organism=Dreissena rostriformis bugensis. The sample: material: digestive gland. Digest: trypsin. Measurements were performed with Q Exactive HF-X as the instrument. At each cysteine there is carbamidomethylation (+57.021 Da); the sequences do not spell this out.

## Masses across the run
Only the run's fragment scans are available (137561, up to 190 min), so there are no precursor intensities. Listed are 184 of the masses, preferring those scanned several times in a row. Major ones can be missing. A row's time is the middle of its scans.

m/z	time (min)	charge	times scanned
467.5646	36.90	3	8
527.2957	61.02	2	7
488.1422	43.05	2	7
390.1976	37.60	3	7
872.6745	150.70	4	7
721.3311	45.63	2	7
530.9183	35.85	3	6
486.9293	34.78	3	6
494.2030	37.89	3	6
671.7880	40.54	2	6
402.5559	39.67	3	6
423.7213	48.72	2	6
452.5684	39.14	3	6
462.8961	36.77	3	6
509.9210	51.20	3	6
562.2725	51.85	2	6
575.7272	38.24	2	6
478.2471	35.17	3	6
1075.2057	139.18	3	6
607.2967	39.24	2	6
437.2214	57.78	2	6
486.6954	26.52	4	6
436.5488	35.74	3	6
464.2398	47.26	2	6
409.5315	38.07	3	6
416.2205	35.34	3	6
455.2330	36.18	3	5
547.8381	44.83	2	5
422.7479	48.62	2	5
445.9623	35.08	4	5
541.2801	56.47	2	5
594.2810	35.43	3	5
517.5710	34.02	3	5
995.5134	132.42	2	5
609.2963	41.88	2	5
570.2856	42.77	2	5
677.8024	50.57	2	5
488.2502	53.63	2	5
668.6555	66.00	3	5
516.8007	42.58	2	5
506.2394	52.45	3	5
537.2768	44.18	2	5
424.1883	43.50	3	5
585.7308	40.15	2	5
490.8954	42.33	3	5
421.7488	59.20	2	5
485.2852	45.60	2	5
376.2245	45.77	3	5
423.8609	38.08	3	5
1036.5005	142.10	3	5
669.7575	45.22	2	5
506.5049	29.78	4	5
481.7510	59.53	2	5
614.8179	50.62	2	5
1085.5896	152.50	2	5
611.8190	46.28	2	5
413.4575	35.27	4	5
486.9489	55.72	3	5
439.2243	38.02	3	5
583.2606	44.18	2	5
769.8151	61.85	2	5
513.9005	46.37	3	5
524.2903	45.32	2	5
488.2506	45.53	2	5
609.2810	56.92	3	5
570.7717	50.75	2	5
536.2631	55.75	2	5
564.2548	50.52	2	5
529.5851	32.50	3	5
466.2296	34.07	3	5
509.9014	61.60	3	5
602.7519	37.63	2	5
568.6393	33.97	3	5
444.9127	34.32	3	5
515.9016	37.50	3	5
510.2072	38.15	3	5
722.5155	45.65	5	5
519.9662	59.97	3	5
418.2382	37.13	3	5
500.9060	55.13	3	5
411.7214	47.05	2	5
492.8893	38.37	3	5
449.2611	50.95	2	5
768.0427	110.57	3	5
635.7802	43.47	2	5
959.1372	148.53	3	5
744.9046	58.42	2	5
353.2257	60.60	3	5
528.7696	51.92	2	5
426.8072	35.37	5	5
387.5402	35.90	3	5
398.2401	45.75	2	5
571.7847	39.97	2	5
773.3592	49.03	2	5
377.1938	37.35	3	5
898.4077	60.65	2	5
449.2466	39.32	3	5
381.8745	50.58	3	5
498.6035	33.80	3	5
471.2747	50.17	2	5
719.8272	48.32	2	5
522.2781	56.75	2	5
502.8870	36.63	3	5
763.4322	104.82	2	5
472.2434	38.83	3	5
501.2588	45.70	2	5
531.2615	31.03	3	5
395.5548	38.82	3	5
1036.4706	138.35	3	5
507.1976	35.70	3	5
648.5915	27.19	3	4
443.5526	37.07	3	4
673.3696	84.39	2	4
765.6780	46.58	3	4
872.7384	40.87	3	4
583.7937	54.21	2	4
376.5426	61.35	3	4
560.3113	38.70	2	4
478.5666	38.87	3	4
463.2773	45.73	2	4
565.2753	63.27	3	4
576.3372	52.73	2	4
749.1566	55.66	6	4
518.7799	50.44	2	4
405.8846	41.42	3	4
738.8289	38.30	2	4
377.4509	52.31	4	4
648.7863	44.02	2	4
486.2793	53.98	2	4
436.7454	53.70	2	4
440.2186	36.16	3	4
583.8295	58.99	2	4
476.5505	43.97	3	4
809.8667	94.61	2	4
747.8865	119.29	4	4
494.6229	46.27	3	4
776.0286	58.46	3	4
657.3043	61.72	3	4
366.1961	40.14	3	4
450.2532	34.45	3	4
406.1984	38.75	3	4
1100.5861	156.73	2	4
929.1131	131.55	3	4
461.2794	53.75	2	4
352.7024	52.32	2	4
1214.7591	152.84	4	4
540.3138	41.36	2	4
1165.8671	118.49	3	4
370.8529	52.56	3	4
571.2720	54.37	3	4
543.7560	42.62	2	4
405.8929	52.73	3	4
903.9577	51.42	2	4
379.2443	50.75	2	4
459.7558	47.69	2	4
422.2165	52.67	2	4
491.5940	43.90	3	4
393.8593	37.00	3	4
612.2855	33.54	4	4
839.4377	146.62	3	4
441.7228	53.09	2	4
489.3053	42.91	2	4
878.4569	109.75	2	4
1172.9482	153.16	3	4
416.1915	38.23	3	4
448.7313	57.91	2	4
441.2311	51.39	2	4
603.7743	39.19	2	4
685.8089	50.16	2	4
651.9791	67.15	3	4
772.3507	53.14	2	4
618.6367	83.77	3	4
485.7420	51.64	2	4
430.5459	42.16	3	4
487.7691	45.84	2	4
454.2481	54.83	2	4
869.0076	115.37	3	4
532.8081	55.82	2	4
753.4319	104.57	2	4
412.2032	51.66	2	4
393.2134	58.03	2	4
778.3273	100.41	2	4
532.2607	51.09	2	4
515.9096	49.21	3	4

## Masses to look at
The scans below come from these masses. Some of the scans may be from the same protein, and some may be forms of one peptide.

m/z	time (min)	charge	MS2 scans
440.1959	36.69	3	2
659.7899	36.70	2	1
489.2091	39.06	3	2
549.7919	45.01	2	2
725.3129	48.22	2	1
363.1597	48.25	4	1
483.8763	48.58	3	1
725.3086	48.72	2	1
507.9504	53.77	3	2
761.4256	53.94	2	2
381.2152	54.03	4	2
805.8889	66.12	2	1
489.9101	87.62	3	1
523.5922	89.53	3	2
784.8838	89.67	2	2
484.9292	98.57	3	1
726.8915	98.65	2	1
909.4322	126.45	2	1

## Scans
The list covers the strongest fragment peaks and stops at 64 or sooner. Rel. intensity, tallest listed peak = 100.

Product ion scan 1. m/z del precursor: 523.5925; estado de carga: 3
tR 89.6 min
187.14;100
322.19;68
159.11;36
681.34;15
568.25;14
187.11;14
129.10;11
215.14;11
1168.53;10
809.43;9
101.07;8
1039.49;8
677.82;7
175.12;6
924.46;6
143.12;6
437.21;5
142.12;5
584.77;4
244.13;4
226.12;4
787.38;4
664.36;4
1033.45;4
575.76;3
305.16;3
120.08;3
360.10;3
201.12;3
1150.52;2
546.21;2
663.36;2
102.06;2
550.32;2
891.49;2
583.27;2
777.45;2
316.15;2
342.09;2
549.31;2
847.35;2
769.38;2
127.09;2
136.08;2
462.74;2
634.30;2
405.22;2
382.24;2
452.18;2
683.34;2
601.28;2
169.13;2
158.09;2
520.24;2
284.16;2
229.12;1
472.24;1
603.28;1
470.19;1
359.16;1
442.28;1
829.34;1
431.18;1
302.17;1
Interpretation: TISVEDDKIMDFR
P(correct): 99%
From: Aldose 1-epimerase (DPMN_086920, A0A9D4KT75, Dreissena polymorpha)
Assigned peaks:
y1 +R: 175.12
y2 +F: 322.19
y3 +D: 437.21
y4 +M: 568.25
y5 +I: 681.34
y6 +K: 809.43
y6 2+: 405.22
y7 +D: 924.46
y7 2+: 462.74
y8 +D: 1039.49
y8 2+: 520.24
y9 +E: 1168.53
y9 2+: 584.77
y10 2+ +V: 634.30
y11 2+ +S: 677.82
b2 +TI: 215.14
b3 +S: 302.17
y1-NH3: 158.09
y2-NH3: 305.16
y9-H2O: 1150.52
y9-H2O 2+: 575.76
b3-H2O: 284.16
a2: 187.14
int(SV-CO): 159.11
int(SV): 187.11
int(IS): 201.12
int(VE): 229.12
int(DK): 244.13
int(SVE): 316.15
int(EDD-H2O): 342.09
int(DDK): 359.16
int(EDD): 360.10
int(SVED): 431.18
Imm-E: 102.06
Imm-F: 120.08

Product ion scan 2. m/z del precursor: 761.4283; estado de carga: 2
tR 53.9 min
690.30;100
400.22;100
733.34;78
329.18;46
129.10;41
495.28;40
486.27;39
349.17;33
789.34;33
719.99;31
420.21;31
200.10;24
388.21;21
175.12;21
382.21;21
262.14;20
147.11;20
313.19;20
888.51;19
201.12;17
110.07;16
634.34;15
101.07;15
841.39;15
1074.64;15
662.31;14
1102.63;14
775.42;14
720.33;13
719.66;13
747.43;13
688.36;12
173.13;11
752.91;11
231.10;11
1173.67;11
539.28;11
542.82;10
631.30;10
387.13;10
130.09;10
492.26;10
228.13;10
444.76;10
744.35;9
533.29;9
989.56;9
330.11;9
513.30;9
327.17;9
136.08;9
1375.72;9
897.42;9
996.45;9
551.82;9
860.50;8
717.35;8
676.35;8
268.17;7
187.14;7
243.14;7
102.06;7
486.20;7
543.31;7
Interpretation: GPIRDHVITIASDK
P(correct): 90%
From: Aldose 1-epimerase (DPMN_086920, A0A9D4KT75, Dreissena polymorpha)
Assigned peaks:
y1 +K: 147.11
y2 +D: 262.14
y3 +S: 349.17
y4 +A: 420.21
y5 +I: 533.29
y6 +T: 634.34
y7 +I: 747.43
b3 +GPI: 268.17
b6 +RDH: 676.35
b7 +V: 775.42
b7 2+: 388.21
b8 +I: 888.51
b8 2+: 444.76
b9 +T: 989.56
b9 2+: 495.28
b10 +I: 1102.63
b10 2+: 551.82
b11 +A: 1173.67
b13 +SD: 1375.72
y1-H2O: 129.10
y1-NH3: 130.09
b9-H2O 2+: 486.27
b10-H2O 2+: 542.82
b10-NH3 2+: 543.31
a10: 1074.64
prec-NH3 2+: 752.91
Imm-H: 110.07

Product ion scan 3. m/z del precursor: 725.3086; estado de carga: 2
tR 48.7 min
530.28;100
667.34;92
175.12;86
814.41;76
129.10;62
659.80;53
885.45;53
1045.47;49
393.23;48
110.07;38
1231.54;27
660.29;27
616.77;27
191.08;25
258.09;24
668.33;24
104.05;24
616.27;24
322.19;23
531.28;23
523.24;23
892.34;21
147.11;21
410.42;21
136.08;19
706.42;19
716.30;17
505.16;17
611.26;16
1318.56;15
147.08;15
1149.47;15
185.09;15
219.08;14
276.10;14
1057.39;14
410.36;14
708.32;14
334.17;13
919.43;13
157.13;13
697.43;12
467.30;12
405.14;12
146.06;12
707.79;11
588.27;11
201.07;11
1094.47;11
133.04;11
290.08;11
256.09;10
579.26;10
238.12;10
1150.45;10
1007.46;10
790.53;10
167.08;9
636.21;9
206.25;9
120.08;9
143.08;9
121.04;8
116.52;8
Interpretation: MSGECAFHHAFR
P(correct): 99%
From: Aldose 1-epimerase (DPMN_086920, A0A9D4KT75, Dreissena polymorpha)
Assigned peaks:
y1 +R: 175.12
y2 +F: 322.19
y3 +A: 393.23
y4 +H: 530.28
y5 +H: 667.34
y6 +F: 814.41
y7 +A: 885.45
y8 +C: 1045.47
y8 2+: 523.24
y10 +GE: 1231.54
y10 2+: 616.27
y11 +S: 1318.56
y11 2+: 659.80
b2 +MS: 219.08
b3 +G: 276.10
b4 +E: 405.14
b6 +CA: 636.21
b9 +FHH: 1057.39
b2-H2O: 201.07
b3-H2O: 258.09
a2: 191.08
prec-H2O 2+: 716.30
int(EC): 290.08
Imm-M: 104.05
Imm-H: 110.07
Imm-F: 120.08
Imm-C(cam): 133.04
y10 2+ M+1: 616.77

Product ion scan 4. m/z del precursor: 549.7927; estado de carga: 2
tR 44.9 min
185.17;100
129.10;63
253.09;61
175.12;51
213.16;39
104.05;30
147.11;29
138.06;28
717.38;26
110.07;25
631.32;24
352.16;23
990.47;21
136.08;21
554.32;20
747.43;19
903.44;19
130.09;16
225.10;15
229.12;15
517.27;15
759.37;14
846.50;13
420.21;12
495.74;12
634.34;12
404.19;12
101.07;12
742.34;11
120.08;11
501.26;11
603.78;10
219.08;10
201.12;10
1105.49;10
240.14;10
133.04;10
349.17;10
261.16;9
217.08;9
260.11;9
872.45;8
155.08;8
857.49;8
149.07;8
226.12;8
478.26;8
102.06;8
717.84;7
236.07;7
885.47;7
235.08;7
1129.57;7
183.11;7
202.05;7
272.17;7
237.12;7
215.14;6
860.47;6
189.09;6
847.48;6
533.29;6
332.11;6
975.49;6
Relative to scan 2, this peptide measures about 423.27 Da lighter. Recurring here: scan 2's y1, y3, y4, y5, y6 and y7.
Interpretation: DHVITIASDK
P(correct): 99%
From: Aldose 1-epimerase (DPMN_086920, A0A9D4KT75, Dreissena polymorpha)
Assigned peaks:
y1 +K: 147.11
y3 +SD: 349.17
y4 +A: 420.21
y5 +I: 533.29
y6 +T: 634.34
y7 +I: 747.43
y8 +V: 846.50
b2 +DH: 253.09
b3 +V: 352.16
y1-H2O: 129.10
y1-NH3: 130.09
b2-H2O: 235.08
a2: 225.10
Imm-H: 110.07
Looks chimeric with: MQEKEQLQNLNDR, 3+, precursor 549.27. Ions: y1 175.12, b2 260.11, y3 404.19, y4 517.27, y5 631.32, y6 759.37, y7 872.45, y9 1129.57

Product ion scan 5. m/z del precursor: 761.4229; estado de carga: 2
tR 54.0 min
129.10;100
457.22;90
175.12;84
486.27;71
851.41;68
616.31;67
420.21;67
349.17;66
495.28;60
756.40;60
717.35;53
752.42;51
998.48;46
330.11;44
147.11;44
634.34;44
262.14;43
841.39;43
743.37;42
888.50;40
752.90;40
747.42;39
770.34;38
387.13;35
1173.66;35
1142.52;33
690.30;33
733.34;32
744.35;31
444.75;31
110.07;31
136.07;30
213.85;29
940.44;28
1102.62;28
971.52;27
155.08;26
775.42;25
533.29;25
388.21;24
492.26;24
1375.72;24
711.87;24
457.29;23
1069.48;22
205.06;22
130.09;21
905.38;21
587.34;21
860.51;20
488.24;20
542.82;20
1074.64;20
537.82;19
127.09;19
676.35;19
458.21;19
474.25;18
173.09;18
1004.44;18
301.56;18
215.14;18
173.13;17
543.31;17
The same precursor as scan 2 and at about the same time. Recurring here: scan 2's b13, y1, y2, y3, y4, y5, y6 and y7.
Interpretation: GPIRDHVITIASDK
P(correct): 99%
From: Aldose 1-epimerase (DPMN_086920, A0A9D4KT75, Dreissena polymorpha)
Assigned peaks:
y1 +K: 147.11
y2 +D: 262.14
y3 +S: 349.17
y4 +A: 420.21
y5 +I: 533.29
y6 +T: 634.34
y7 +I: 747.42
b2 +GP: 155.08
b6: 676.35
b7 +V: 775.42
b7 2+: 388.21
b8 +I: 888.50
b8 2+: 444.75
b9 2+ +T: 495.28
b10 +I: 1102.62
b11 +A: 1173.66
b11 2+: 587.34
b13 +SD: 1375.72
y1-H2O: 129.10
y1-NH3: 130.09
b9-H2O: 971.52
b9-H2O 2+: 486.27
b10-H2O 2+: 542.82
b10-NH3 2+: 543.31
a2: 127.09
a8: 860.51
a10: 1074.64
prec-H2O 2+: 752.42
prec-NH3 2+: 752.90
int(IT): 215.14
Imm-H: 110.07

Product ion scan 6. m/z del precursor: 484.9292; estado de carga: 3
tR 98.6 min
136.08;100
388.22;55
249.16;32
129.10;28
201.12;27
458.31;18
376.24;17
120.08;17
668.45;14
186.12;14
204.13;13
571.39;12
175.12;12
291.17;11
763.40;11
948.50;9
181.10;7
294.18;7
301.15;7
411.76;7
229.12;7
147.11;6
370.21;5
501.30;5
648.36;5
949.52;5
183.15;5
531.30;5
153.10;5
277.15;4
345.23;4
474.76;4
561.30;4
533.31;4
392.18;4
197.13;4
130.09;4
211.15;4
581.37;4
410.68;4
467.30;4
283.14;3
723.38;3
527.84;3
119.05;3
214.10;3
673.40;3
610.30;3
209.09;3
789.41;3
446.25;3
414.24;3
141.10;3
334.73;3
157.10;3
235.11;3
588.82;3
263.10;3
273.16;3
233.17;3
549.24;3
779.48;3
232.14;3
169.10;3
Interpretation: YLDIGKDFLPSGK
P(correct): 99%
From: Aldose 1-epimerase (DPMN_086920, A0A9D4KT75, Dreissena polymorpha)
Assigned peaks:
y1 +K: 147.11
y2 +G: 204.13
y3 +S: 291.17
y4 +P: 388.22
y5 +L: 501.30
y6 +F: 648.36
y7 +D: 763.40
y8 2+ +K: 446.25
y9 +G: 948.50
y9 2+: 474.76
y10 2+ +I: 531.30
y11 2+ +D: 588.82
b2 +YL: 277.15
b3 +D: 392.18
y1-H2O: 129.10
y1-NH3: 130.09
y2-H2O: 186.12
y3-H2O: 273.16
y4-H2O: 370.21
a2: 249.16
int(LP-CO): 183.15
int(LD-CO): 201.12
int(LP): 211.15
int(LD): 229.12
int(DF-CO): 235.11
int(DF): 263.10
int(GKD): 301.15
int(DIGK): 414.24
Imm-F: 120.08
Imm-Y: 136.08

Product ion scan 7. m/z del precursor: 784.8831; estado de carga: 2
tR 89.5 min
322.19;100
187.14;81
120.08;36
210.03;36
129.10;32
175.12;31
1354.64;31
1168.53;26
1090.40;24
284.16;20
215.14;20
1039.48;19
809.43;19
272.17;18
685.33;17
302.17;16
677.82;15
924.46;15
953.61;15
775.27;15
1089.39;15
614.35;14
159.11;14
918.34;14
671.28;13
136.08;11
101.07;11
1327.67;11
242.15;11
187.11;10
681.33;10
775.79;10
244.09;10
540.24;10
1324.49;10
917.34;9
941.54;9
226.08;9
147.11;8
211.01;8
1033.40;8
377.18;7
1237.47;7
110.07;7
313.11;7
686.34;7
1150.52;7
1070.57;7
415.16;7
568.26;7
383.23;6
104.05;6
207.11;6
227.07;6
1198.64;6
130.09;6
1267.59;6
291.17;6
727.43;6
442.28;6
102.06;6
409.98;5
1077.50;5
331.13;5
The same neutral mass as scan 1, in a different charge state and at about the same time. The peaks in common include scan 1's y2, y4, y5, y6, y7, y8, y9 and y11 2+.
Interpretation: TISVEDDKIMDFR
P(correct): 99%
From: Aldose 1-epimerase (DPMN_086920, A0A9D4KT75, Dreissena polymorpha)
Assigned peaks:
y1 +R: 175.12
y2 +F: 322.19
y4 +MD: 568.26
y5 +I: 681.33
y6 +K: 809.43
y7 +D: 924.46
y8 +D: 1039.48
y9 +E: 1168.53
y10 +V: 1267.59
y11 +S: 1354.64
y11 2+: 677.82
b2 +TI: 215.14
b3 +S: 302.17
y9-H2O: 1150.52
b3-H2O: 284.16
b4-H2O: 383.23
a2: 187.14
int(SV-CO): 159.11
int(SV): 187.11
Imm-E: 102.06
Imm-M: 104.05
Imm-F: 120.08

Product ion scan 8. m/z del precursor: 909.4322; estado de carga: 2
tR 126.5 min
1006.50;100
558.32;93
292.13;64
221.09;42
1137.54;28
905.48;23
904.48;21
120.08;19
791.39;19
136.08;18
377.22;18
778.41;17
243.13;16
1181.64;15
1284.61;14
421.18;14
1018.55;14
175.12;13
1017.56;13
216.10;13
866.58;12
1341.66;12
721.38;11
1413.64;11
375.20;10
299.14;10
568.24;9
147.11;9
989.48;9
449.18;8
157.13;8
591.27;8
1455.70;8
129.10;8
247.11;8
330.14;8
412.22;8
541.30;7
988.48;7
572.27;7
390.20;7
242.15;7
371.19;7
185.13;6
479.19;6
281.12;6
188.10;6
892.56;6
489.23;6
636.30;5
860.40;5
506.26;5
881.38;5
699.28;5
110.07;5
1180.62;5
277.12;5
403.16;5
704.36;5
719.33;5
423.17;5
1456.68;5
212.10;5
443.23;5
Interpretation: YGAIEFMPMGYPNSIK
P(correct): 99%
From: Aldose 1-epimerase (DPMN_086920, A0A9D4KT75, Dreissena polymorpha)
Assigned peaks:
y1 +K: 147.11
y5: 558.32
y6 +Y: 721.38
y7 +G: 778.41
y9 +PM: 1006.50
y10 +M: 1137.54
y11 +F: 1284.61
y12 +E: 1413.64
b2 +YG: 221.09
b3 +A: 292.13
y1-H2O: 129.10
y5-NH3: 541.30
y6-NH3: 704.36
y9-H2O: 988.48
y9-NH3: 989.48
int(AI-CO): 157.13
int(AI): 185.13
int(PN): 212.10
int(GAI): 242.15
int(IE): 243.13
int(EF): 277.12
int(PNS-H2O): 281.12
int(PNS): 299.14
int(GAIE): 371.19
int(IEF): 390.20
int(PNSI): 412.22
int(PMGY): 449.18
Imm-F: 120.08
Imm-Y: 136.08

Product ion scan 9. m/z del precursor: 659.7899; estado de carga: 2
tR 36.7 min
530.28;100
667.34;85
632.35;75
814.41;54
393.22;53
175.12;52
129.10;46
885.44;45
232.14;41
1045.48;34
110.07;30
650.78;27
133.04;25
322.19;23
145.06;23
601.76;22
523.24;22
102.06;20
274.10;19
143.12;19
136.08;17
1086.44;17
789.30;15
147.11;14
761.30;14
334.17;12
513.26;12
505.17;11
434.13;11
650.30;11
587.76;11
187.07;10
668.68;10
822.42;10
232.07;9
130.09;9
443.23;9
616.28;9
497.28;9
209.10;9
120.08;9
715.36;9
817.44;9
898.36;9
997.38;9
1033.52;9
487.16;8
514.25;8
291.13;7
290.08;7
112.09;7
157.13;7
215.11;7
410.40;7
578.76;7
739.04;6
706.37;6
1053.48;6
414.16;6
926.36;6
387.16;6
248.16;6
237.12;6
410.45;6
Against scan 3, the neutral mass is about 131.04 Da lighter. The peaks in common include that scan's y3, y4, y5, y6, y7, y8, y8 2+ and y10 2+. Moved by the same mass: that scan's b3 to 145.06 (b2 here), b4 to 274.10 (b3 here), b6 to 505.17 (b5 here), b9 to 926.36 (b8 here).
Interpretation: SGECAFHHAFR
P(correct): 99%
From: Aldose 1-epimerase (DPMN_086920, A0A9D4KT75, Dreissena polymorpha)
Assigned peaks:
y1 +R: 175.12
y2 +F: 322.19
y3 +A: 393.22
y4 +H: 530.28
y5 +H: 667.34
y5 2+: 334.17
y6 +F: 814.41
y7 +A: 885.44
y7 2+: 443.23
y8 +C: 1045.48
y8 2+: 523.24
y9 2+ +E: 587.76
y10 2+ +G: 616.28
b2 +SG: 145.06
b3 +E: 274.10
b4 +C: 434.13
b5 +A: 505.17
b7 +FH: 789.30
b8 +H: 926.36
y4-NH3: 513.26
y9-H2O 2+: 578.76
b5-H2O: 487.16
a7: 761.30
a8: 898.36
prec-H2O 2+: 650.78
int(GE): 187.07
int(HA): 209.10
int(CA): 232.07
int(EC): 290.08
Imm-E: 102.06
Imm-H: 110.07
Imm-R-NH3: 112.09
Imm-F: 120.08
Imm-C(cam): 133.04

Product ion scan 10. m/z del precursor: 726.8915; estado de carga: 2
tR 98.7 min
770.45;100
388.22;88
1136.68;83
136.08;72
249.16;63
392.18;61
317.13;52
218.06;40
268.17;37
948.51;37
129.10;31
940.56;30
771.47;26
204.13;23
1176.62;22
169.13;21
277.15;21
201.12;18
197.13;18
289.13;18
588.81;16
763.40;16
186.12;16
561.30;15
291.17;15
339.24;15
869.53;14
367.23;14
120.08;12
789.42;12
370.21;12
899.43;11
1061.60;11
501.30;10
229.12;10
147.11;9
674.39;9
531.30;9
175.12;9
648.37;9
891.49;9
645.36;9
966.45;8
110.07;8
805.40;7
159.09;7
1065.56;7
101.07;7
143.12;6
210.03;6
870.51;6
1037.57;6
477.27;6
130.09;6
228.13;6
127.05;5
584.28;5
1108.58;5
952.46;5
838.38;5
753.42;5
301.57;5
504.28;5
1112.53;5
The same neutral mass as scan 6, at another charge and at about the same time. Shared peaks include that scan's y3, y4, y5, y6, y7, y9, y10 2+ and y11 2+.
Interpretation: YLDIGKDFLPSGK
P(correct): 99%
From: Aldose 1-epimerase (DPMN_086920, A0A9D4KT75, Dreissena polymorpha)
Assigned peaks:
y1 +K: 147.11
y2 +G: 204.13
y3 +S: 291.17
y4 +P: 388.22
y5 +L: 501.30
y6 +F: 648.37
y7 +D: 763.40
y8 +K: 891.49
y9 +G: 948.51
y10 +I: 1061.60
y10 2+: 531.30
y11 +D: 1176.62
y11 2+: 588.81
y12 2+ +L: 645.36
b2 +YL: 277.15
b3 +D: 392.18
b7: 805.40
b8 +F: 952.46
b9 +L: 1065.56
y1-H2O: 129.10
y1-NH3: 130.09
y2-H2O: 186.12
y4-H2O: 370.21
a2: 249.16
a9: 1037.57
int(LD-CO): 201.12
int(LD): 229.12
int(KDFL): 504.28
Imm-F: 120.08
Imm-Y: 136.08

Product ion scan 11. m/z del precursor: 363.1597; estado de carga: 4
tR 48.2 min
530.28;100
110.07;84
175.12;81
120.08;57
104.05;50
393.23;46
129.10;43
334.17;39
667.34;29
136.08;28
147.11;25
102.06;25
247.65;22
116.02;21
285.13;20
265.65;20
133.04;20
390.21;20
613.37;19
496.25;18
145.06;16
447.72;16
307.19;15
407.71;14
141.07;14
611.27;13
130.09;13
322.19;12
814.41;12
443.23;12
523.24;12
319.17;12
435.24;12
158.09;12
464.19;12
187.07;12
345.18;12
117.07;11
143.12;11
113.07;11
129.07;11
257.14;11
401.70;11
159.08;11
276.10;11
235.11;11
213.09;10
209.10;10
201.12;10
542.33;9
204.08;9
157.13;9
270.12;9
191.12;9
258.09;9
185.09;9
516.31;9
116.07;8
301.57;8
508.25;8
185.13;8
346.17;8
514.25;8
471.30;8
Same neutral mass as scan 3, at another charge and at about the same time. The peaks in common include that scan's b3, y1, y2, y3, y4, y5, y6 and y8 2+.
Interpretation: MSGECAFHHAFR
P(correct): 99%
From: Aldose 1-epimerase (DPMN_086920, A0A9D4KT75, Dreissena polymorpha)
Assigned peaks:
y1 +R: 175.12
y2 +F: 322.19
y3 +A: 393.23
y4 +H: 530.28
y4 2+: 265.65
y5 +H: 667.34
y5 2+: 334.17
y6 +F: 814.41
y6 2+: 407.71
y7 2+ +A: 443.23
y8 2+ +C: 523.24
b3 +MSG: 276.10
y1-NH3: 158.09
b3-H2O: 258.09
int(SG-CO): 117.07
int(SG): 145.06
int(GE-CO): 159.08
int(GE): 187.07
int(HA): 209.10
int(FH-CO): 257.14
int(FH): 285.13
Imm-E: 102.06
Imm-M: 104.05
Imm-H: 110.07
Imm-F: 120.08
Imm-C(cam): 133.04

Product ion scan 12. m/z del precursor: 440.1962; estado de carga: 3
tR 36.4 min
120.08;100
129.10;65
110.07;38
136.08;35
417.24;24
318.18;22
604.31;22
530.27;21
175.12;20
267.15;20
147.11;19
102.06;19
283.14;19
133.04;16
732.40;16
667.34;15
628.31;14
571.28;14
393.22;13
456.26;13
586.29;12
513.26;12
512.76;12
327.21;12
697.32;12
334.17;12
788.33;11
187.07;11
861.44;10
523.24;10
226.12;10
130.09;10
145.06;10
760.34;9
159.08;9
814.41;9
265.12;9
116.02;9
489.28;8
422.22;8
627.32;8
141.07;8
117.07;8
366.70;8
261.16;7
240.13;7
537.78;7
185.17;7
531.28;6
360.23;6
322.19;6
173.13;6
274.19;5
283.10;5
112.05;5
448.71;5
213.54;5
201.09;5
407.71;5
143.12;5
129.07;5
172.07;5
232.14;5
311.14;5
The same neutral mass as scan 9, at another charge and at about the same time. The peaks in common include that scan's b2, y1, y2, y3, y5, y5 2+, y6 and y8 2+.
Interpretation: SGECAFHHAFR
P(correct): 99%
From: Aldose 1-epimerase (DPMN_086920, A0A9D4KT75, Dreissena polymorpha)
Assigned peaks:
y1 +R: 175.12
y2 +F: 322.19
y3 +A: 393.22
y5 +HH: 667.34
y5 2+: 334.17
y6 +F: 814.41
y6 2+: 407.71
y8 2+ +CA: 523.24
b2 +SG: 145.06
y4-NH3: 513.26
a2: 117.07
Imm-E: 102.06
Imm-H: 110.07
Imm-F: 120.08
Imm-C(cam): 133.04

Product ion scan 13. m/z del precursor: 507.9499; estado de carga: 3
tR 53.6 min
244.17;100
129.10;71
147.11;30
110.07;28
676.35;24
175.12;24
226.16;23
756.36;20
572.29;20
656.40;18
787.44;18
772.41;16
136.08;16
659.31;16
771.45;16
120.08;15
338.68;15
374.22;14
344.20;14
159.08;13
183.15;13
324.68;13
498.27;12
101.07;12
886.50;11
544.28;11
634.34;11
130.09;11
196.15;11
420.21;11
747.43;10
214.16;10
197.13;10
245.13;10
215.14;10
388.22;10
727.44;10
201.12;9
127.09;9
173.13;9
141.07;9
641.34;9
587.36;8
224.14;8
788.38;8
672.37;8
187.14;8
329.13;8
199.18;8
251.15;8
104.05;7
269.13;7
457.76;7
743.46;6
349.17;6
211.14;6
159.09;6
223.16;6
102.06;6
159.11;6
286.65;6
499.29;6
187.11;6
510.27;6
Same neutral mass as scan 5, at another charge and at about the same time. Recurring here: that scan's b6, b7 2+, y1, y3, y4, y6 and y7.
Interpretation: GPIRDHVITIASDK
P(correct): 90%
From: Aldose 1-epimerase (DPMN_086920, A0A9D4KT75, Dreissena polymorpha)
Assigned peaks:
y1 +K: 147.11
y3 +SD: 349.17
y4 +A: 420.21
y6 +TI: 634.34
y7 +I: 747.43
y7 2+: 374.22
b6: 676.35
b6 2+: 338.68
b7 2+ +V: 388.22
y1-H2O: 129.10
y1-NH3: 130.09
a2: 127.09
Imm-H: 110.07
Looks chimeric with: KVEAPFVPK, 2+, precursor 507.80. Ions: y2 244.17, y5 587.36, b6 672.37, y7 787.44, y8 886.50

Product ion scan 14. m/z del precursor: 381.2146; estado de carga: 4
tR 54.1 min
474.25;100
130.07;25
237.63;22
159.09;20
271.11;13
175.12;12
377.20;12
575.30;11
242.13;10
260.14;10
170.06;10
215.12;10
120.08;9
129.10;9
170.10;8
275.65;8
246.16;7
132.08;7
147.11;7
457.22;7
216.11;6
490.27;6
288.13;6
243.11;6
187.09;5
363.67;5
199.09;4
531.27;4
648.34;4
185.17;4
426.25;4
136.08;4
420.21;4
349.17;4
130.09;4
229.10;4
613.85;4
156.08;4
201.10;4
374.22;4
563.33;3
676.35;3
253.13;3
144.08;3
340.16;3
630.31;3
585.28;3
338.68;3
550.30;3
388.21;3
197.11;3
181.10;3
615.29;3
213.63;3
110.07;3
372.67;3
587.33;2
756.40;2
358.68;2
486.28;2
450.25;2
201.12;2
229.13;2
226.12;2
Same neutral mass as scan 13, in a different charge state and at about the same time. Shared peaks include scan 13's b6, b6 2+, b7 2+, y1, y3, y4 and y7 2+.
Interpretation: GPIRDHVITIASDK
P(correct): 90%
From: Aldose 1-epimerase (DPMN_086920, A0A9D4KT75, Dreissena polymorpha)
Assigned peaks:
y1 +K: 147.11
y3 +SD: 349.17
y4 +A: 420.21
y7 2+ +ITI: 374.22
b6: 676.35
b6 2+: 338.68
b6 3+: 226.12
b7 2+ +V: 388.21
b11 2+: 587.33
y1-H2O: 129.10
y1-NH3: 130.09
b9-H2O 2+: 486.28
Imm-H: 110.07

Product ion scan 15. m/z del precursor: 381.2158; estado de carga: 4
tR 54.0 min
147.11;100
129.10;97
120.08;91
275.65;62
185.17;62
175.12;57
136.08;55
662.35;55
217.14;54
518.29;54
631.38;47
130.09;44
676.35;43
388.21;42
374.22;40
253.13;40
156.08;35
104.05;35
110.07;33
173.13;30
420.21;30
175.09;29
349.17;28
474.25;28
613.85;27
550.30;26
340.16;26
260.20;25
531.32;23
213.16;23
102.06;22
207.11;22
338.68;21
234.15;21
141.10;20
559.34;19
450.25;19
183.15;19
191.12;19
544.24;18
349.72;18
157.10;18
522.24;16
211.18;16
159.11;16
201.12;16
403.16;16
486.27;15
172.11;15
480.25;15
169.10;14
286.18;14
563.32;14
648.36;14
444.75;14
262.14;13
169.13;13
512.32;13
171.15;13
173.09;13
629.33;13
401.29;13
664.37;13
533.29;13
The same neutral mass as scan 5, at another charge and at about the same time. Recurring here: that scan's b6, b7 2+, b8 2+, y1, y2, y3, y4 and y5.
Interpretation: GPIRDHVITIASDK
P(correct): 99%
From: Aldose 1-epimerase (DPMN_086920, A0A9D4KT75, Dreissena polymorpha)
Assigned peaks:
y1 +K: 147.11
y2 +D: 262.14
y3 +S: 349.17
y3 2+: 175.09
y4 +A: 420.21
y5 +I: 533.29
y7 2+ +IT: 374.22
b6: 676.35
b6 2+: 338.68
b7 2+ +V: 388.21
b8 2+ +I: 444.75
y1-H2O: 129.10
y1-NH3: 130.09
b9-H2O 2+: 486.27
a6: 648.36
int(TIA): 286.18
Imm-H: 110.07

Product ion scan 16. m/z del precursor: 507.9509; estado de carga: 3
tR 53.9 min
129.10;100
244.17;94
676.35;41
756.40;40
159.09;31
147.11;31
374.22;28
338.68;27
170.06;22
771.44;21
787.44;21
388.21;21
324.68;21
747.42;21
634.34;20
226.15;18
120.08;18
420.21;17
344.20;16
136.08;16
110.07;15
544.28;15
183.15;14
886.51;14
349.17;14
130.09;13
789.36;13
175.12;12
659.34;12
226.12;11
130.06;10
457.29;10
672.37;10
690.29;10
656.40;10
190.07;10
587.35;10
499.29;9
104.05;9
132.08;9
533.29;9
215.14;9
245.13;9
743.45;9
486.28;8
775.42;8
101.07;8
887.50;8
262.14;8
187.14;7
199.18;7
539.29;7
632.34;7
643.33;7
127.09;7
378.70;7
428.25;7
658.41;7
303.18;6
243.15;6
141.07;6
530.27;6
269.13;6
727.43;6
Same neutral mass as scan 5, at another charge and at about the same time. The peaks in common include scan 5's b7 2+, y1, y2, y3, y4, y5, y6 and y7.
Interpretation: GPIRDHVITIASDK
P(correct): 99%
From: Aldose 1-epimerase (DPMN_086920, A0A9D4KT75, Dreissena polymorpha)
Assigned peaks:
y1 +K: 147.11
y2 +D: 262.14
y3 +S: 349.17
y4 +A: 420.21
y5 +I: 533.29
y6 +T: 634.34
y7 +I: 747.42
y7 2+: 374.22
b5: 539.29
b6 +H: 676.35
b6 2+: 338.68
b7 +V: 775.42
b7 2+: 388.21
y1-H2O: 129.10
y1-NH3: 130.09
b9-H2O 2+: 486.28
a2: 127.09
Imm-H: 110.07
Looks chimeric with: KVEAPFVPK, 2+, precursor 507.80. Ions: y2 244.17, b4 428.25, y5 587.35, b6 672.37, b7 771.44, y7 787.44, y8 886.51

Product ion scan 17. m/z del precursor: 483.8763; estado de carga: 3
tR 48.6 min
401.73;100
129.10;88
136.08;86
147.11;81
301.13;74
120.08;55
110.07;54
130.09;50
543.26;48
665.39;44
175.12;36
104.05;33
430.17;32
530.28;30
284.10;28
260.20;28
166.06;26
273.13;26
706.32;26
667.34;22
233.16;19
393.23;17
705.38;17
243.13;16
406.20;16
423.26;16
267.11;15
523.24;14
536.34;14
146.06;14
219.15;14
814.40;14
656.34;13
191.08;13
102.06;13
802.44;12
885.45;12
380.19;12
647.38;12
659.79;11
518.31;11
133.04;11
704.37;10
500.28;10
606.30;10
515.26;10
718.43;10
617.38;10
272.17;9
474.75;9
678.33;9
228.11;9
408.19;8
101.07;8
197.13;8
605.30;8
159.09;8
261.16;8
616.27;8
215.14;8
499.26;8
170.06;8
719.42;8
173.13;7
Same neutral mass as scan 11, in a different charge state and at about the same time. Recurring here: scan 11's y1, y3, y4, y5 and y8 2+.
Interpretation: MSGECAFHHAFR
P(correct): 99%
From: Aldose 1-epimerase (DPMN_086920, A0A9D4KT75, Dreissena polymorpha)
Assigned peaks:
y1 +R: 175.12
y3 +AF: 393.23
y4 +H: 530.28
y5 +H: 667.34
y7 +AF: 885.45
y8 2+ +C: 523.24
y10 2+ +GE: 616.27
y11 2+ +S: 659.79
a2: 191.08
Imm-E: 102.06
Imm-M: 104.05
Imm-H: 110.07
Imm-F: 120.08
Imm-C(cam): 133.04

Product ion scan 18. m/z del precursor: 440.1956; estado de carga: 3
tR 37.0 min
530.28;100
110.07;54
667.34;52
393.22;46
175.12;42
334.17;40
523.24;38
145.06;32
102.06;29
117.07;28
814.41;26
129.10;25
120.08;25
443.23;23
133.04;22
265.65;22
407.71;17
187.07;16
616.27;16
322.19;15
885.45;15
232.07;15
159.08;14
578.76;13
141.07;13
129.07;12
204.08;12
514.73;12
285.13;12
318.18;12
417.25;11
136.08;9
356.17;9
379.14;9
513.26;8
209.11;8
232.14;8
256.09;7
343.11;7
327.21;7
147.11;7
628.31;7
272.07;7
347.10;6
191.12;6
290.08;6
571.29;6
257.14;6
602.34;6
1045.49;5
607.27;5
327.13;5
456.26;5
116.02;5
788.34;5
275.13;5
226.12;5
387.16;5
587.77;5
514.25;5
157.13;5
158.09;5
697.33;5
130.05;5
Same neutral mass as scan 9, in a different charge state and at about the same time. The peaks in common include that scan's y5, y5 2+, y6, y7, y7 2+, y8 2+, y9 2+ and y10 2+.
Interpretation: SGECAFHHAFR
P(correct): 99%
From: Aldose 1-epimerase (DPMN_086920, A0A9D4KT75, Dreissena polymorpha)
Assigned peaks:
y1 +R: 175.12
y2 +F: 322.19
y3 +A: 393.22
y4 +H: 530.28
y4 2+: 265.65
y5 +H: 667.34
y5 2+: 334.17
y6 +F: 814.41
y6 2+: 407.71
y7 +A: 885.45
y7 2+: 443.23
y8 2+ +C: 523.24
y9 2+ +E: 587.77
y10 2+ +G: 616.27
b2 +SG: 145.06
y1-NH3: 158.09
y4-NH3: 513.26
y8-NH3 2+: 514.73
y9-H2O 2+: 578.76
y10-H2O 2+: 607.27
b3-H2O: 256.09
a2: 117.07
int(GE-CO): 159.08
int(GE): 187.07
int(CA-CO): 204.08
int(CA): 232.07
int(FH-CO): 257.14
int(EC-H2O): 272.07
int(HH): 275.13
int(FH): 285.13
int(EC): 290.08
int(GEC): 347.10
int(AFH): 356.17
int(CAF): 379.14
Imm-E: 102.06
Imm-H: 110.07
Imm-F: 120.08
Imm-C(cam): 133.04

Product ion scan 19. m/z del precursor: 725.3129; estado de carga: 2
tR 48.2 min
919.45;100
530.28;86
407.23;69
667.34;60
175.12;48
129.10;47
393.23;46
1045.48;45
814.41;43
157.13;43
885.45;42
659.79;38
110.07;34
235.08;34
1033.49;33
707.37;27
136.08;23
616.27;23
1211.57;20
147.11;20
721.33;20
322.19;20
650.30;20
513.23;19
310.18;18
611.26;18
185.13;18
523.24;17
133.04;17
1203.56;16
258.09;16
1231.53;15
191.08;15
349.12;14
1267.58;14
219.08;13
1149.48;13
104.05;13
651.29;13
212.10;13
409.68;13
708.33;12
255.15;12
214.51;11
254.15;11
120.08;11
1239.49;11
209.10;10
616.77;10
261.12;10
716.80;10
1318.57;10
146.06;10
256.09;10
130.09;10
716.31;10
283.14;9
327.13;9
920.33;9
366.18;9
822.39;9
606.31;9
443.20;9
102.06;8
Same neutral mass as scan 11, at another charge and at about the same time. Shared peaks include that scan's y1, y2, y3, y4, y5, y6 and y8 2+.
Interpretation: MSGECAFHHAFR
P(correct): 99%
From: Aldose 1-epimerase (DPMN_086920, A0A9D4KT75, Dreissena polymorpha)
Assigned peaks:
y1 +R: 175.12
y2 +F: 322.19
y3 +A: 393.23
y4 +H: 530.28
y5 +H: 667.34
y6 +F: 814.41
y7 +A: 885.45
y8 +C: 1045.48
y8 2+: 523.24
y10 +GE: 1231.53
y10 2+: 616.27
y11 +S: 1318.57
y11 2+: 659.79
b2 +MS: 219.08
b8: 920.33
b3-H2O: 258.09
a2: 191.08
prec-H2O 2+: 716.31
prec-NH3 2+: 716.80
int(HA): 209.10
Imm-E: 102.06
Imm-M: 104.05
Imm-H: 110.07
Imm-F: 120.08
Imm-C(cam): 133.04

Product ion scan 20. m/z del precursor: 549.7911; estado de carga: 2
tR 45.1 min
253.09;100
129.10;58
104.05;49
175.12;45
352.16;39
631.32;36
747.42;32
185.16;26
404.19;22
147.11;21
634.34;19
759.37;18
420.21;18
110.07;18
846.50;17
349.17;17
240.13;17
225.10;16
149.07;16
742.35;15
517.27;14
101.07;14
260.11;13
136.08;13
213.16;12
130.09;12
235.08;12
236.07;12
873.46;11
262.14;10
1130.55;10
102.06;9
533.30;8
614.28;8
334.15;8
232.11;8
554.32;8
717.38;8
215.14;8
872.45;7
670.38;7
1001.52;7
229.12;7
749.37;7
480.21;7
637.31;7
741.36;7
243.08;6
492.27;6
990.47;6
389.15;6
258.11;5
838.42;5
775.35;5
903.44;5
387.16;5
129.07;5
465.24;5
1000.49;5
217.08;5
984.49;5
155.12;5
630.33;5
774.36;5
Same precursor as scan 4 and at about the same time. Recurring here: that scan's b3, y1, y3, y4, y5, y6, y7 and y8.
Interpretation: DHVITIASDK
P(correct): 99%
From: Aldose 1-epimerase (DPMN_086920, A0A9D4KT75, Dreissena polymorpha)
Assigned peaks:
y1 +K: 147.11
y2 +D: 262.14
y3 +S: 349.17
y4 +A: 420.21
y5 +I: 533.30
y6 +T: 634.34
y7 +I: 747.42
y8 +V: 846.50
y9 2+ +H: 492.27
b2 +DH: 253.09
b3 +V: 352.16
b4 +I: 465.24
y1-H2O: 129.10
y1-NH3: 130.09
b2-H2O: 235.08
b3-H2O: 334.15
a2: 225.10
Imm-H: 110.07
Looks chimeric with: MQEKEQLQNLNDR, 3+, precursor 549.27. Ions: y1 175.12, b2 260.11, b3 389.15, y3 404.19, y4 517.27, y5 631.32, y6 759.37

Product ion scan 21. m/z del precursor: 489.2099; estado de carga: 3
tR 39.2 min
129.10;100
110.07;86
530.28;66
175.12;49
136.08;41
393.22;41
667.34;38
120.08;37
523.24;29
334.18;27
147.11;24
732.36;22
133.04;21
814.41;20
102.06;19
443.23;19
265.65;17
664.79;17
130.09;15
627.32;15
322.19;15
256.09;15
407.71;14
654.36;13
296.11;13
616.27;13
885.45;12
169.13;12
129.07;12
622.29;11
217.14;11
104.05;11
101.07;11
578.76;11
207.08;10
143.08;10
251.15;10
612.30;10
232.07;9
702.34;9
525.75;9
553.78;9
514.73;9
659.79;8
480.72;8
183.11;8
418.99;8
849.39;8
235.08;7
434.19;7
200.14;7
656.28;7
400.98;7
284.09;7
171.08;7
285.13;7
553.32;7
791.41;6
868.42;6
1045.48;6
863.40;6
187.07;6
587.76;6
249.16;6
Against scan 19, the neutral mass is about 16.00 Da heavier. Recurring here: that scan's y3, y4, y5, y6, y7, y8, y8 2+ and y11 2+. Shifted by that mass: that scan's b2 to 235.08.
Interpretation: M[+15.9949]SGECAFHHAFR
P(correct): 99%
From: Aldose 1-epimerase (DPMN_086920, A0A9D4KT75, Dreissena polymorpha)
Assigned peaks:
y1 +R: 175.12
y2 +F: 322.19
y3 +A: 393.22
y4 +H: 530.28
y4 2+: 265.65
y5 +H: 667.34
y5 2+: 334.18
y6 +F: 814.41
y6 2+: 407.71
y7 +A: 885.45
y7 2+: 443.23
y8 +C: 1045.48
y8 2+: 523.24
y9 2+ +E: 587.76
y11 2+ +SG: 659.79
b2 +M[+15.9949]S: 235.08
y7-NH3: 868.42
y8-NH3 2+: 514.73
y9-H2O 2+: 578.76
b2-CH4SO: 171.08
a2: 207.08
int(GE): 187.07
int(CA): 232.07
int(FH): 285.13
Imm-E: 102.06
Imm-M: 104.05
Imm-H: 110.07
Imm-F: 120.08
Imm-C(cam): 133.04

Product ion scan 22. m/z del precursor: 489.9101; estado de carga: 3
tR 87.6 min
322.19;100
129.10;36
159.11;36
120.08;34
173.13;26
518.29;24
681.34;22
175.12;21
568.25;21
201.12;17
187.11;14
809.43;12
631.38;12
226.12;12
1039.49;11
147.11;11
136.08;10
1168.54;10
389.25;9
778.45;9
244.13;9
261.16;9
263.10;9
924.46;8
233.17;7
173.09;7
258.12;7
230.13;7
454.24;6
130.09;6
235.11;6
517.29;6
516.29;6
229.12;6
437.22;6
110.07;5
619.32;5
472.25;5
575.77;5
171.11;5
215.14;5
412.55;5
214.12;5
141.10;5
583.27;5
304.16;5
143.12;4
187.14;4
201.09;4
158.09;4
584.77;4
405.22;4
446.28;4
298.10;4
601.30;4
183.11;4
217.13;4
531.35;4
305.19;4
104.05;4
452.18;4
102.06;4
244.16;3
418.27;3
Compared with scan 7, the neutral mass is about 101.04 Da lighter. Recurring here: that scan's y1, y2, y4, y5, y6, y7, y8 and y9. Moved by the same mass: that scan's b3 to 201.12 (b2 here).
Interpretation: ISVEDDKIMDFR
P(correct): 99%
From: Aldose 1-epimerase (DPMN_086920, A0A9D4KT75, Dreissena polymorpha)
Assigned peaks:
y1 +R: 175.12
y2 +F: 322.19
y3 +D: 437.22
y4 +M: 568.25
y5 +I: 681.34
y6 +K: 809.43
y6 2+: 405.22
y7 +D: 924.46
y8 +D: 1039.49
y9 +E: 1168.54
y9 2+: 584.77
b2 +IS: 201.12
y1-NH3: 158.09
y9-H2O 2+: 575.77
b2-H2O: 183.11
a2: 173.13
int(SV-CO): 159.11
int(SV): 187.11
int(VE): 229.12
int(DF-CO): 235.11
int(DK): 244.13
int(DF): 263.10
Imm-E: 102.06
Imm-M: 104.05
Imm-F: 120.08

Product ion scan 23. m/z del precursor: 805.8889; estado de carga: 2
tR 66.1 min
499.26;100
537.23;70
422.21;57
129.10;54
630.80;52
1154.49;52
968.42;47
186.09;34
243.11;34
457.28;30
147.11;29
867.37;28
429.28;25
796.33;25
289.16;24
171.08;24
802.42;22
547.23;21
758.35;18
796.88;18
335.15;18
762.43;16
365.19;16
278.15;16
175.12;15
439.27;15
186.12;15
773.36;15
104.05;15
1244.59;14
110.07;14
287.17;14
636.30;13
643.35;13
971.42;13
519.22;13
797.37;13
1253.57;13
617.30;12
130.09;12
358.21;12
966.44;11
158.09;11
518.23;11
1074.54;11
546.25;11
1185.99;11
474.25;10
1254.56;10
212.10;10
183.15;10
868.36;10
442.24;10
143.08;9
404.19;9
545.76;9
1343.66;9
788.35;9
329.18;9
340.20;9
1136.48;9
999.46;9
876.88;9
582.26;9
Interpretation: none found

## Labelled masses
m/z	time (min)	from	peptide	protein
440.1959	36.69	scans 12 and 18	SGECAFHHAFR	Aldose 1-epimerase (A0A9D4KT75)
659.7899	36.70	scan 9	SGECAFHHAFR	Aldose 1-epimerase (A0A9D4KT75)
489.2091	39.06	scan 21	M[+15.9949]SGECAFHHAFR	Aldose 1-epimerase (A0A9D4KT75)
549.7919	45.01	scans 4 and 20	DHVITIASDK	Aldose 1-epimerase (A0A9D4KT75)
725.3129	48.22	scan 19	MSGECAFHHAFR	Aldose 1-epimerase (A0A9D4KT75)
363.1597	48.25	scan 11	MSGECAFHHAFR	Aldose 1-epimerase (A0A9D4KT75)
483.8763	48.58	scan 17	MSGECAFHHAFR	Aldose 1-epimerase (A0A9D4KT75)
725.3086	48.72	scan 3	MSGECAFHHAFR	Aldose 1-epimerase (A0A9D4KT75)
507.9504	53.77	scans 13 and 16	GPIRDHVITIASDK	Aldose 1-epimerase (A0A9D4KT75)
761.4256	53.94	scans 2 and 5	GPIRDHVITIASDK	Aldose 1-epimerase (A0A9D4KT75)
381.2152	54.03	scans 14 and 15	GPIRDHVITIASDK	Aldose 1-epimerase (A0A9D4KT75)
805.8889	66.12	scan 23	not assigned	-
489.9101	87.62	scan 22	ISVEDDKIMDFR	Aldose 1-epimerase (A0A9D4KT75)
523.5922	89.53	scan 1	TISVEDDKIMDFR	Aldose 1-epimerase (A0A9D4KT75)
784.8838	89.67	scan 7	TISVEDDKIMDFR	Aldose 1-epimerase (A0A9D4KT75)
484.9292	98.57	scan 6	YLDIGKDFLPSGK	Aldose 1-epimerase (A0A9D4KT75)
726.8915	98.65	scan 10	YLDIGKDFLPSGK	Aldose 1-epimerase (A0A9D4KT75)
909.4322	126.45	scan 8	YGAIEFMPMGYPNSIK	Aldose 1-epimerase (A0A9D4KT75)

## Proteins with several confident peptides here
- Scans 1, 2, 3, 4, 5, 6, 7, 8, 9, 10, 11, 12, 13, 14, 15, 16, 17, 18, 19, 20, 21 and 22: 8 peptides of Aldose 1-epimerase (DPMN_086920, A0A9D4KT75, Dreissena polymorpha). These scans cover residues 191-230, 243-254 and 311-326 of its 353 residues.